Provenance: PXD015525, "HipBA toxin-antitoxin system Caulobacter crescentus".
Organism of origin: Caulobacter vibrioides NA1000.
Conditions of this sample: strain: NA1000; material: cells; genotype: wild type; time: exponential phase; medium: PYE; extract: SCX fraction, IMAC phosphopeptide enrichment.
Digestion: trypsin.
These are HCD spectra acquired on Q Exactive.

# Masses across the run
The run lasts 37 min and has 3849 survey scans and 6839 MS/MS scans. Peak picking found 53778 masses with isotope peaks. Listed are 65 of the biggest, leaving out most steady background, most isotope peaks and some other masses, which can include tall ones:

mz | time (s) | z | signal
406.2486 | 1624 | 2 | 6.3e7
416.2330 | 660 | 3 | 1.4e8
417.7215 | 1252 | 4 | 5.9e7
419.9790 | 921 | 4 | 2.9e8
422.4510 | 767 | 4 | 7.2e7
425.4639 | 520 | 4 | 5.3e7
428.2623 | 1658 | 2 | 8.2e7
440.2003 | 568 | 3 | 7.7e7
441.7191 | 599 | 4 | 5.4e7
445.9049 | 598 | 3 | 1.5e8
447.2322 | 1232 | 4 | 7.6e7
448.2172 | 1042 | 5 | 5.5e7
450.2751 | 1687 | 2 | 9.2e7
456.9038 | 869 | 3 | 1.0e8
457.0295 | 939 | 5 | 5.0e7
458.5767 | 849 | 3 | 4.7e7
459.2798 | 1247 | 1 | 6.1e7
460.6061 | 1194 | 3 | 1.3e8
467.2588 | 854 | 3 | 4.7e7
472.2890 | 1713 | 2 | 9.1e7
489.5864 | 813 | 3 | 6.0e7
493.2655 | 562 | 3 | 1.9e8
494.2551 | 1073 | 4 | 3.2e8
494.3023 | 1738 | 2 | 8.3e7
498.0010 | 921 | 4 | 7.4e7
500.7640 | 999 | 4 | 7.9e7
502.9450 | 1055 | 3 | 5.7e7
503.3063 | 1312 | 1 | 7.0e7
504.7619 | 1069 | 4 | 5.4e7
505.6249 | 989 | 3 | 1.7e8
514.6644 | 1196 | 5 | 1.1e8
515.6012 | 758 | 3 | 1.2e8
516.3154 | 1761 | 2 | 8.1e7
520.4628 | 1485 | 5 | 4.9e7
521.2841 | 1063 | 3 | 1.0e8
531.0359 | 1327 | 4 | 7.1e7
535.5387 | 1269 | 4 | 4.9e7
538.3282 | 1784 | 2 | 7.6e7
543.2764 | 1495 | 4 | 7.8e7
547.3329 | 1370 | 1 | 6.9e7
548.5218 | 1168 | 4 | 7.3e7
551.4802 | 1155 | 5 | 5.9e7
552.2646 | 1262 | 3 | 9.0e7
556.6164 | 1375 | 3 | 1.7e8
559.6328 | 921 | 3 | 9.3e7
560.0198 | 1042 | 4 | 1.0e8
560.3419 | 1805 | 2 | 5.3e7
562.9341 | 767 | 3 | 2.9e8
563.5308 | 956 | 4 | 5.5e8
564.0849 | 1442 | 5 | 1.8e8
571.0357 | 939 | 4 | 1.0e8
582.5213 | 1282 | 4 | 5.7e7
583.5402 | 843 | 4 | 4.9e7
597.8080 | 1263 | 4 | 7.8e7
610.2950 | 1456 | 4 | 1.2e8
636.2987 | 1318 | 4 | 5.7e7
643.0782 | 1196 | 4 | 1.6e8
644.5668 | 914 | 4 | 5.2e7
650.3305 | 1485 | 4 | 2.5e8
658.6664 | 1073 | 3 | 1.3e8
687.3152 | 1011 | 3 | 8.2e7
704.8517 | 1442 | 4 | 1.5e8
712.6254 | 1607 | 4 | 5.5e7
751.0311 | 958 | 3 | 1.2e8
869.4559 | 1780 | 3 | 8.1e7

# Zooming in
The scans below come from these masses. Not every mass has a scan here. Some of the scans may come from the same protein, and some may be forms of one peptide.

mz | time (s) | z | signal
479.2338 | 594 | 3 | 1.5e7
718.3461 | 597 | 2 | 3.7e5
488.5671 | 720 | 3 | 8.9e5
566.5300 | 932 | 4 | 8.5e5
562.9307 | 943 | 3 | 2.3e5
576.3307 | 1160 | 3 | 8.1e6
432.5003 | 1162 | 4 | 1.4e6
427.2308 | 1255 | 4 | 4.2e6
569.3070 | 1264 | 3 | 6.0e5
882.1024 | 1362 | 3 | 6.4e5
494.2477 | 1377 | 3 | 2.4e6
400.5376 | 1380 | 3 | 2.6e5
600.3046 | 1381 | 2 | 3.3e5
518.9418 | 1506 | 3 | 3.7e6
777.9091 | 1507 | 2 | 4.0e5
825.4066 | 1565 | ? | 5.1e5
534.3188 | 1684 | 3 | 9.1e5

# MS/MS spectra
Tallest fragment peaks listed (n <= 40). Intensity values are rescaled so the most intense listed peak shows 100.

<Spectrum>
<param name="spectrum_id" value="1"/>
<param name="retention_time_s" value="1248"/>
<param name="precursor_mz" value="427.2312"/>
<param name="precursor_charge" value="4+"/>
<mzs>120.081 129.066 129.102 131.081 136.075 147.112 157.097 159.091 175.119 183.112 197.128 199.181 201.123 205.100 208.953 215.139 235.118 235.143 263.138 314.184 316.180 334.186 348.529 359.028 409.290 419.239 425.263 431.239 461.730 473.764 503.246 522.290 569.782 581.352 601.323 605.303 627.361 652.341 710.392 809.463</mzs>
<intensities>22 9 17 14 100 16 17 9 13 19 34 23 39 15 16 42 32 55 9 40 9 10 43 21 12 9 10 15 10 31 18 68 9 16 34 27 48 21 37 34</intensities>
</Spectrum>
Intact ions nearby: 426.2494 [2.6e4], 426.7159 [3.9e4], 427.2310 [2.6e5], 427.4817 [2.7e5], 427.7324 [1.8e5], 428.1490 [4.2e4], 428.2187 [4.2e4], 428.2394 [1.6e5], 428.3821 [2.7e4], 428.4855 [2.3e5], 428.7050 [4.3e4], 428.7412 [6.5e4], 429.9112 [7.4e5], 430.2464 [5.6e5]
Marked peaks: 175.119 (y1) | 425.263 (y3) | 581.352 (y5) | 710.392 (y6) | 809.463 (y7) | 473.764 (y8^2+) | 316.180 (y8^3+) | 522.290 (y9^2+) | 348.529 (y9^3+) | 601.323 (y11^2+) | 215.139 (a2) | 129.102 (internal GV-28) | 157.097 (internal GV) | 235.118 (internal PH) | 235.143 (internal YV-28) | 263.138 (internal YV) | 334.186 (internal PHV) | 136.075 (imm. Y)
Proposed peptides: {"EIYVSAPHVEGVHLR": "99%"}
Source protein: NAD-specific glutamate dehydrogenase GdhZ (gdhZ, A0A0H3C571)

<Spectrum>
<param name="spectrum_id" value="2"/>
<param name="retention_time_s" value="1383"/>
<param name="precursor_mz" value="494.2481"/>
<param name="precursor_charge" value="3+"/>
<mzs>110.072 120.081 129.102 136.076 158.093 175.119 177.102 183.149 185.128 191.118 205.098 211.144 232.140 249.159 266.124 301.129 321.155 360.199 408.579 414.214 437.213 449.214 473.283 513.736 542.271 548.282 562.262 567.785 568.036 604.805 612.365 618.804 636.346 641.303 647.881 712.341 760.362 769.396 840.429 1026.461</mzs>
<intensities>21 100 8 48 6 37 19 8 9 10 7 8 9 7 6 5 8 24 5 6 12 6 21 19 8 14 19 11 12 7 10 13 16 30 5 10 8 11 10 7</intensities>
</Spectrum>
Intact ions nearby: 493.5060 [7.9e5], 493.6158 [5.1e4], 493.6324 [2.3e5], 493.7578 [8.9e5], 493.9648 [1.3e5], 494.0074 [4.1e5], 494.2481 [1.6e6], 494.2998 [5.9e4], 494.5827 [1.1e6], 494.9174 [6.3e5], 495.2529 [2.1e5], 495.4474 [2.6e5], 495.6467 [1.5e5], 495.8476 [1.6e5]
Marked peaks: 175.119 (y1) | 437.213 (y3) | 641.303 (y5) | 321.155 (y5^2+) | 712.341 (y6) | 414.214 (b3) | 542.271 (b4) | 769.396 (b7) | 840.429 (b8) | 158.093 (y1-17) | 249.159 (a2) | 177.102 (internal FG-28) | 205.098 (internal FG) | 266.124 (internal HQ) | 301.129 (internal YH) | 110.072 (imm. H) | 120.081 (imm. F) | 136.076 (imm. Y)
Proposed peptides: {"LYHQVGAAFGFDR": "99%"}
Source protein: NAD-specific glutamate dehydrogenase GdhZ (gdhZ, A0A0H3C571)
Another precursor seems to contribute: LRYDPDHEPLVYLQGR, charge 4, m/z 493.51; its peaks: 232.140 (y2) | 360.199 (y3) | 473.283 (y4) | 548.282 (b4) | 636.346 (y5) | 760.362 (b6) | 1026.461 (b8)

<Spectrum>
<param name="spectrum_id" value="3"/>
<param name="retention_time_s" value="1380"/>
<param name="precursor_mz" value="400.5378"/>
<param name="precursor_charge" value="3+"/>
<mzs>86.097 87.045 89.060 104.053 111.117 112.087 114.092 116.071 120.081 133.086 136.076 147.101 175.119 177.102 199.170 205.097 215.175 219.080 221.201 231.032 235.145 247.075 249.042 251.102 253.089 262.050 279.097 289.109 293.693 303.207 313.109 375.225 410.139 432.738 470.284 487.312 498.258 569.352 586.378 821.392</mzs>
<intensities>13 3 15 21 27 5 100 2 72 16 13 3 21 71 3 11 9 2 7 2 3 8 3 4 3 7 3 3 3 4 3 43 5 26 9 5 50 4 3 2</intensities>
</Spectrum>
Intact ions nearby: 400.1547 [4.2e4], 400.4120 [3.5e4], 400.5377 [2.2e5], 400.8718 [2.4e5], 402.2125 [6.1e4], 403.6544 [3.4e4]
Marked peaks: 175.119 (y1) | 487.312 (y4) | 586.378 (y5) | 293.693 (y5^2+) | 375.225 (y6^2+) | 432.738 (y7^2+) | 498.258 (y8^2+) | 205.097 (b2) | 470.284 (y4-17) | 569.352 (y5-17) | 177.102 (a2) | 219.080 (internal MD-28) | 247.075 (internal MD) | 251.102 (internal DY-28) | 279.097 (internal DY) | 410.139 (internal MDY) | 104.053 (imm. M) | 112.087 (imm. R-17) | 120.081 (imm. F) | 136.076 (imm. Y)
Proposed peptides: {"GFMDYVGVRR": "99%"}
Source protein: NAD-specific glutamate dehydrogenase GdhZ (gdhZ, A0A0H3C571)

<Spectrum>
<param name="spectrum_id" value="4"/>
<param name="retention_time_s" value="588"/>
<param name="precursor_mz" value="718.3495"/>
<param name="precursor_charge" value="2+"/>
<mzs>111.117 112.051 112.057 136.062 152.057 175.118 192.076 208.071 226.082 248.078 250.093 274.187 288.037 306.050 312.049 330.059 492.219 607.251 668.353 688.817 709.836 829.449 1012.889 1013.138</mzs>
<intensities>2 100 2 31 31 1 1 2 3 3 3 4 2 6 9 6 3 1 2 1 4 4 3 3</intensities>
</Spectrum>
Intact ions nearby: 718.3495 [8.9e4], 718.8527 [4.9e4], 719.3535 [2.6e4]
Marked peaks: 175.118 (y1) | 274.187 (y2) | 829.449 (y8) | 492.219 (b4) | 607.251 (b5) | 709.836 (precursor-17^2+)
Proposed peptides: {"RYGDDGKPSGEVR": "90%"}
Source protein: NAD-specific glutamate dehydrogenase GdhZ (gdhZ, A0A0H3C571)

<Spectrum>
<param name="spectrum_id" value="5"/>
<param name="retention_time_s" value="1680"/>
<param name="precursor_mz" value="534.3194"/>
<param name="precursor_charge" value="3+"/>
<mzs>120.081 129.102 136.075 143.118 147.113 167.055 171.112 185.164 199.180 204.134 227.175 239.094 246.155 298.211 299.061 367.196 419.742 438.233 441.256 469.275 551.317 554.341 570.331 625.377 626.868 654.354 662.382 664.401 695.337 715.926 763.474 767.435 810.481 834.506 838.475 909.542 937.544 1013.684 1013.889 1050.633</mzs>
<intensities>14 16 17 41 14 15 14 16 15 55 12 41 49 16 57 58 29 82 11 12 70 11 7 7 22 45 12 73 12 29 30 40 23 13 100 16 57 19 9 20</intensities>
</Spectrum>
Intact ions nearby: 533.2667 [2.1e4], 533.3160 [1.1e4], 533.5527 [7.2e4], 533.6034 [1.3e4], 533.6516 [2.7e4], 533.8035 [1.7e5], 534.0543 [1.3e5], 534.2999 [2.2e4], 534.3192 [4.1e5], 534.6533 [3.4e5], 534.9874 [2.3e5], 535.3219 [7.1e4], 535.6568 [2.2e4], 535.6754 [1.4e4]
Marked peaks: 147.113 (y1) | 204.134 (y2) | 367.196 (y3) | 438.233 (y4) | 551.317 (y5) | 664.401 (y6) | 763.474 (y7) | 834.506 (y8) | 715.926 (y13^2+) | 171.112 (b2) | 654.354 (b6) | 767.435 (b7) | 838.475 (b8) | 419.742 (b8^2+) | 937.544 (b9) | 469.275 (b9^2+) | 1050.633 (b10) | 129.102 (y1-18) | 143.118 (a2) | 810.481 (a8) | 199.180 (internal LL-28) | 227.175 (internal LL) | 298.211 (internal LLA) | 136.075 (imm. Y)
Proposed peptides: {"GLTRPELAVLLAYGK": "99%"}
Source protein: NAD-specific glutamate dehydrogenase GdhZ (gdhZ, A0A0H3C571)

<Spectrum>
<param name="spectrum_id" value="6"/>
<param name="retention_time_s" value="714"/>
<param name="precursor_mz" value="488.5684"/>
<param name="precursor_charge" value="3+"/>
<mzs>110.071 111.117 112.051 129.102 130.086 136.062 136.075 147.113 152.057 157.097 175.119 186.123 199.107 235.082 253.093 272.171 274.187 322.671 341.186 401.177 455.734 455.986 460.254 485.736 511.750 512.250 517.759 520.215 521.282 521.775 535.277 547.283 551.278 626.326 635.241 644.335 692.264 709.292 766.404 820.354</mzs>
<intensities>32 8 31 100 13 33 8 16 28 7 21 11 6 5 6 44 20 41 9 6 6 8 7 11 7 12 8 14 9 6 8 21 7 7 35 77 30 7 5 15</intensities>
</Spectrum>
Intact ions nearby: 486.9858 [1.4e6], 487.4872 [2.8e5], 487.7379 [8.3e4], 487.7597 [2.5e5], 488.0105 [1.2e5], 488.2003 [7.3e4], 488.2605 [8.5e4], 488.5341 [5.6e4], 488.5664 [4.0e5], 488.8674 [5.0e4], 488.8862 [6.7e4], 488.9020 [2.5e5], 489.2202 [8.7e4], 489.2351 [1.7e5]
Against scan 4, this peptide measures about 28.00 Da heavier. Shared peaks include scan 4's y1 and y2. Moved by the same mass: that scan's b4 to 520.215, b5 to 635.241.
Marked peaks: 175.119 (y1) | 274.187 (y2) | 460.254 (y4) | 547.283 (y5) | 644.335 (y6) | 322.671 (y6^2+) | 520.215 (b4) | 635.241 (b5) | 692.264 (b6) | 820.354 (b7) | 626.326 (y6-18) | 136.075 (imm. Y)
Proposed peptides: {"(fo)-RYGDDGKPSGEVR": "80%"}
Source protein: NAD-specific glutamate dehydrogenase GdhZ (gdhZ, A0A0H3C571), if the peptide is right

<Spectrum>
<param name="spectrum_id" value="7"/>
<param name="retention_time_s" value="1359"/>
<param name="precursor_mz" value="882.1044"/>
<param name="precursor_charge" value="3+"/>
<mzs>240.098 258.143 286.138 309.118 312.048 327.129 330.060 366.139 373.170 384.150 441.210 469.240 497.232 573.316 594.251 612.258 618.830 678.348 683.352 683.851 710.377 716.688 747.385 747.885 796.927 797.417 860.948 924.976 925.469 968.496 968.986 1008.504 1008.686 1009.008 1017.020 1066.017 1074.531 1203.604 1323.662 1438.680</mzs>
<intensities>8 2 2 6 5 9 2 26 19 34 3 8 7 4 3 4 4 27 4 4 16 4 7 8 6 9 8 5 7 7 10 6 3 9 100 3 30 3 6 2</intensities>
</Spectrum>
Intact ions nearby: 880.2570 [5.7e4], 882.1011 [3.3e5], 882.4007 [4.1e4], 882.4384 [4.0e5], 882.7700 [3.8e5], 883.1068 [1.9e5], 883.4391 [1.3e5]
Marked peaks: 573.316 (y5) | 710.377 (y6) | 618.830 (y11^2+) | 683.352 (y12^2+) | 747.385 (y13^2+) | 796.927 (y14^2+) | 860.948 (y15^2+) | 924.976 (y16^2+) | 968.496 (y17^2+) | 1017.020 (y18^2+) | 1074.531 (y19^2+) | 240.098 (b2) | 327.129 (b3) | 384.150 (b4) | 497.232 (b5) | 612.258 (b6) | 1008.504 (y18-17^2+) | 1066.017 (y19-17^2+) | 309.118 (b3-18) | 366.139 (b4-18) | 594.251 (b6-18) | 469.240 (a5) | 258.143 (internal SGL) | 286.138 (internal GLD) | 373.170 (internal SGLD) | 441.210 (internal PSQQ) | 683.851 (y12^2+ iso1) | 747.885 (y13^2+ iso1) | 925.469 (y16^2+ iso1) | 1009.008 (y18-17^2+ iso1)
Proposed peptides: {"(pyro)-QQSGLDPSQQVQEAALRDHPMVAR": "99%"}
Source protein: NAD-specific glutamate dehydrogenase GdhZ (gdhZ, A0A0H3C571)

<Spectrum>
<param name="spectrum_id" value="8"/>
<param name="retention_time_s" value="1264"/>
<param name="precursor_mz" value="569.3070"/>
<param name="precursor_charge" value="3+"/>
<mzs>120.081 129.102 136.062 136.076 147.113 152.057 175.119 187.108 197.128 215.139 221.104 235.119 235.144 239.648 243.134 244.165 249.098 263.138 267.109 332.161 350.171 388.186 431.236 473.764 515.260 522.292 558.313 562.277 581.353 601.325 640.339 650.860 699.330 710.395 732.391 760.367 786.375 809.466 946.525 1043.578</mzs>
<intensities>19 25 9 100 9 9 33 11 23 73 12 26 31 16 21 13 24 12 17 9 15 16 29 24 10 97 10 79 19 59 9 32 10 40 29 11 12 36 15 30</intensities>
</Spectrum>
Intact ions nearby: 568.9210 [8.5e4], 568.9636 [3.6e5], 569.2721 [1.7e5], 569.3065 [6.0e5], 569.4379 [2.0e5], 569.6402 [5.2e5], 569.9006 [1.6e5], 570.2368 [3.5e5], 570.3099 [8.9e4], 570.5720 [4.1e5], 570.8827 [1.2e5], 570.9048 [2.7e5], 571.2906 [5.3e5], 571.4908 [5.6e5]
The same neutral mass as scan 1, in a different charge state and at about the same time. Recurring here: scan 1's y1, y5, y6, y7, y8^2+, y9^2+ and y11^2+.
Marked peaks: 175.119 (y1) | 581.353 (y5) | 710.395 (y6) | 809.466 (y7) | 946.525 (y8) | 473.764 (y8^2+) | 1043.578 (y9) | 522.292 (y9^2+) | 601.325 (y11^2+) | 650.860 (y12^2+) | 732.391 (y13^2+) | 243.134 (b2) | 388.186 (b3-18) | 215.139 (a2) | 187.108 (internal VS) | 235.119 (internal PH) | 235.144 (internal YV-28) | 263.138 (internal YV) | 332.161 (internal YVS-18) | 350.171 (internal YVS) | 136.076 (imm. Y)
Proposed peptides: {"EIYVSAPHVEGVHLR": "99%"}
Source protein: NAD-specific glutamate dehydrogenase GdhZ (gdhZ, A0A0H3C571)

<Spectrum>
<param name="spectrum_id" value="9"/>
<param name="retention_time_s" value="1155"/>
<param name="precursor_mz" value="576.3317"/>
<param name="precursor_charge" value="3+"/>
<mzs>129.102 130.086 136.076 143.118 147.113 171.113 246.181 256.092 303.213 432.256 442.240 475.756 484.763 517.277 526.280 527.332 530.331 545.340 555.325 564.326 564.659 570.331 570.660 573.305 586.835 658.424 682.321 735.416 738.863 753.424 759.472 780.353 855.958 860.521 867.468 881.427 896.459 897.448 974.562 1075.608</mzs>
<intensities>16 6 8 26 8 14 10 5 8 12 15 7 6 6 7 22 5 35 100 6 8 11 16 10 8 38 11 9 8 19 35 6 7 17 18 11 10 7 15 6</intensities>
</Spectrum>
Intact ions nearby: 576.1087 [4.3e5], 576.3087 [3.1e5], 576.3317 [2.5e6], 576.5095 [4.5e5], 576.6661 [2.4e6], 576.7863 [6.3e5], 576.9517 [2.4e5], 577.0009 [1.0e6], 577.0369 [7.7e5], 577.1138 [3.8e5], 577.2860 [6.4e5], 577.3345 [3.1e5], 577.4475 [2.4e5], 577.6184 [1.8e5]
Marked peaks: 147.113 (y1) | 303.213 (y2) | 432.256 (y3) | 545.340 (y4) | 658.424 (y5) | 759.472 (y6) | 860.521 (y7) | 974.562 (y8) | 1075.608 (y9) | 586.835 (y10^2+) | 442.240 (b4) | 555.325 (b5) | 753.424 (b7) | 867.468 (b8) | 484.763 (b9^2+) | 129.102 (y1-18) | 130.086 (y1-17) | 527.332 (y4-18) | 735.416 (b7-18) | 475.756 (b9-18^2+) | 526.280 (b10-18^2+) | 570.331 (precursor-18^3+) | 570.660 (precursor-17^3+) | 143.118 (internal GL-28) | 171.113 (internal GL)
Proposed peptides: {"RVEGLPTNTTLLERK": "99%"}
Source protein: NAD-specific glutamate dehydrogenase GdhZ (gdhZ, A0A0H3C571)

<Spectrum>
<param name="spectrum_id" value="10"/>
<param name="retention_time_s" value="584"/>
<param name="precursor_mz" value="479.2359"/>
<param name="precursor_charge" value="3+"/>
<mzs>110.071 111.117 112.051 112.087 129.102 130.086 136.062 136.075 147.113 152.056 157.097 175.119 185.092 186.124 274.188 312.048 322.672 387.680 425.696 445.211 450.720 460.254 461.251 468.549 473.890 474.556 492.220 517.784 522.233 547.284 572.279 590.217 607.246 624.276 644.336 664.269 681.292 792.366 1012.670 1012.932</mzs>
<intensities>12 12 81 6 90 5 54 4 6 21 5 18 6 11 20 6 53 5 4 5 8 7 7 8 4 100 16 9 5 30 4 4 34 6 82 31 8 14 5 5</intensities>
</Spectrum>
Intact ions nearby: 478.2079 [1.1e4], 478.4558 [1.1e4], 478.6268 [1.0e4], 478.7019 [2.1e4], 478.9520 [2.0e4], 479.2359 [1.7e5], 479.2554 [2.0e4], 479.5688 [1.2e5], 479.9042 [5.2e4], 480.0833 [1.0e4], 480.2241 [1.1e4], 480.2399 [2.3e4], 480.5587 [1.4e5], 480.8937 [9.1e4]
Same neutral mass as scan 4, at another charge and at about the same time. The peaks in common include that scan's b4, b5, y1 and y2.
Marked peaks: 175.119 (y1) | 274.188 (y2) | 460.254 (y4) | 547.284 (y5) | 644.336 (y6) | 322.672 (y6^2+) | 492.220 (b4) | 607.246 (b5) | 664.269 (b6) | 792.366 (b7) | 445.211 (b8^2+) | 590.217 (b5-17) | 387.680 (b7-18^2+) | 112.087 (imm. R-17) | 136.075 (imm. Y)
Proposed peptides: {"RYGDDGKPSGEVR": "99%"}
Source protein: NAD-specific glutamate dehydrogenase GdhZ (gdhZ, A0A0H3C571)

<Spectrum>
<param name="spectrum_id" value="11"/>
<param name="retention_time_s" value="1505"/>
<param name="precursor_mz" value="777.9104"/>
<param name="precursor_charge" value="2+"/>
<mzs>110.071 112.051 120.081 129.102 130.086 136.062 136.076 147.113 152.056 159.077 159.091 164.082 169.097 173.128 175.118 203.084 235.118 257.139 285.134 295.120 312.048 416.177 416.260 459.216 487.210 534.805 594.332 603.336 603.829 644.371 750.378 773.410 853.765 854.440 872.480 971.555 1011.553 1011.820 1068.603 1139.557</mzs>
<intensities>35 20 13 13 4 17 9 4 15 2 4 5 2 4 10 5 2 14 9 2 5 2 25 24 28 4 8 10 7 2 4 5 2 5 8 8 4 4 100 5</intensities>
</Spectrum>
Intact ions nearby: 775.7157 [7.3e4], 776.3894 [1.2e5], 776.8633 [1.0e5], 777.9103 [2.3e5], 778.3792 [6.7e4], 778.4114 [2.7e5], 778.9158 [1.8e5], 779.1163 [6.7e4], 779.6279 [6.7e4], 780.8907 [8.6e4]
Marked peaks: 175.118 (y1) | 416.260 (y4) | 644.371 (y6) | 773.410 (y7) | 872.480 (y8) | 971.555 (y9) | 1068.603 (y10) | 534.805 (y10^2+) | 603.336 (y11^2+) | 203.084 (b2) | 487.210 (b4) | 1139.557 (b10) | 594.332 (y11-18^2+) | 459.216 (a4) | 235.118 (internal HP) | 257.139 (internal FH-28) | 285.134 (internal FH) | 416.177 (internal MFH) | 110.071 (imm. H) | 120.081 (imm. F)
Proposed peptides: {"AMFHPVVEIDGIAR": "99%"}
Source protein: NAD-specific glutamate dehydrogenase GdhZ (gdhZ, A0A0H3C571)

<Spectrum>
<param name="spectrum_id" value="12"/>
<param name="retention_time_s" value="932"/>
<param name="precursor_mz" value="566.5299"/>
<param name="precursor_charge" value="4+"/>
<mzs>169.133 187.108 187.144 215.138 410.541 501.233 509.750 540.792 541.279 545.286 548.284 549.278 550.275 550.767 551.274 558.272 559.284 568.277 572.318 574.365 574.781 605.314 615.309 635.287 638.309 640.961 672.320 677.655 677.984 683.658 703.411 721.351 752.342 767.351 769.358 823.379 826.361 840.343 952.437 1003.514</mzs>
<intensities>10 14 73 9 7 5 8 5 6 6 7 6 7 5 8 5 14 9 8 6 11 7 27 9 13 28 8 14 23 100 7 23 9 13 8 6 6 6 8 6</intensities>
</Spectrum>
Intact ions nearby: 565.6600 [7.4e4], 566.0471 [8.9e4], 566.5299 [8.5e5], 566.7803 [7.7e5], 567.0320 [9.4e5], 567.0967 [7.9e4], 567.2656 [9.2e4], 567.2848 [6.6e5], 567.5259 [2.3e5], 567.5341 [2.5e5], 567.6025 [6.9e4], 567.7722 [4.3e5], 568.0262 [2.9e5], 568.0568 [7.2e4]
Marked peaks: 509.750 (y8^2+) | 545.286 (y9^2+) | 558.272 (y4-17)
Proposed peptides: {"(fo)-HIFLDPNPDPAVSWAERDR": "30%"}
Source protein: NAD-specific glutamate dehydrogenase GdhZ (gdhZ, A0A0H3C571), if the peptide is right

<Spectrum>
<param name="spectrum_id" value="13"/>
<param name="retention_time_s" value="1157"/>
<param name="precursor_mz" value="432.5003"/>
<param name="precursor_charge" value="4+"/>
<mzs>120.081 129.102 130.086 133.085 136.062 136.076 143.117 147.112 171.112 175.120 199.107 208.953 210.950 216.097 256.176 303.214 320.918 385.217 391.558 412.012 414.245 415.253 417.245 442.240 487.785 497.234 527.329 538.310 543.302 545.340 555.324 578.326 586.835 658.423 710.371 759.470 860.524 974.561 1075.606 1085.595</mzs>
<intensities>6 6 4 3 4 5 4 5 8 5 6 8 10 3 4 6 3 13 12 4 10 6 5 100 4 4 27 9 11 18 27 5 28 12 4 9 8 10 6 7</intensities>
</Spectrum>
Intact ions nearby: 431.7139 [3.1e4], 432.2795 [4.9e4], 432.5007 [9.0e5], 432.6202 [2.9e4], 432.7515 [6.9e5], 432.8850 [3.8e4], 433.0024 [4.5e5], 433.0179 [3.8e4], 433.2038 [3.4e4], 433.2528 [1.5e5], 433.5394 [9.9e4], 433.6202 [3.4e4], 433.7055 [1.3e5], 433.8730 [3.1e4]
The same neutral mass as scan 9, in a different charge state and at about the same time. Recurring here: that scan's y2, y4, y5, y6, y7, y8, y9 and y10^2+.
Marked peaks: 147.112 (y1) | 303.214 (y2) | 545.340 (y4) | 658.423 (y5) | 759.470 (y6) | 860.524 (y7) | 974.561 (y8) | 487.785 (y8^2+) | 1075.606 (y9) | 538.310 (y9^2+) | 586.835 (y10^2+) | 391.558 (y10^3+) | 256.176 (b2) | 385.217 (b3) | 442.240 (b4) | 555.324 (b5) | 129.102 (y1-18) | 130.086 (y1-17) | 414.245 (y3-18) | 527.329 (y4-18) | 578.326 (y10-17^2+) | 120.081 (b2-17^2+) | 143.117 (internal GL-28) | 171.112 (internal GL) | 199.107 (internal PT) | 216.097 (internal TN)
Proposed peptides: {"RVEGLPTNTTLLERK": "99%"}
Source protein: NAD-specific glutamate dehydrogenase GdhZ (gdhZ, A0A0H3C571)

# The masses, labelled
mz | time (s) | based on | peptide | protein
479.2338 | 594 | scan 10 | RYGDDGKPSGEVR | gdhZ
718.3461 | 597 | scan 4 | RYGDDGKPSGEVR | gdhZ
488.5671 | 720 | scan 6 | (fo)-RYGDDGKPSGEVR (uncertain) | gdhZ, if the peptide is right
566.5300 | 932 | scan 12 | (fo)-HIFLDPNPDPAVSWAERDR (only a guess) | gdhZ, if the peptide is right
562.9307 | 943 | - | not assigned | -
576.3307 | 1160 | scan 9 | RVEGLPTNTTLLERK | gdhZ
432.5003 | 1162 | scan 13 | RVEGLPTNTTLLERK | gdhZ
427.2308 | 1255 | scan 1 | EIYVSAPHVEGVHLR | gdhZ
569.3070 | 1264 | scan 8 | EIYVSAPHVEGVHLR | gdhZ
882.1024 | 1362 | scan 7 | (pyro)-QQSGLDPSQQVQEAALRDHPMVAR | gdhZ
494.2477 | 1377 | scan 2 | LYHQVGAAFGFDR | gdhZ
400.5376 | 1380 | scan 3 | GFMDYVGVRR | gdhZ
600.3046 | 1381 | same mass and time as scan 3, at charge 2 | GFMDYVGVRR | gdhZ
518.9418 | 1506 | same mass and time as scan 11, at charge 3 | AMFHPVVEIDGIAR | gdhZ
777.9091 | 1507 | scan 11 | AMFHPVVEIDGIAR | gdhZ
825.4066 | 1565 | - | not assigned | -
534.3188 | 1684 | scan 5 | GLTRPELAVLLAYGK | gdhZ

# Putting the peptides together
- Scans 1, 2, 3, 4, 5, 7, 8, 9, 10, 11 and 13: 8 peptides of NAD-specific glutamate dehydrogenase GdhZ (gdhZ, A0A0H3C571). These scans cover residues 118-131, 288-309, 662-685, 781-795, 1240-1254, 1259-1273 and 1491-1503 of its 1607 residues. Scans 6 and 12 may belong here too.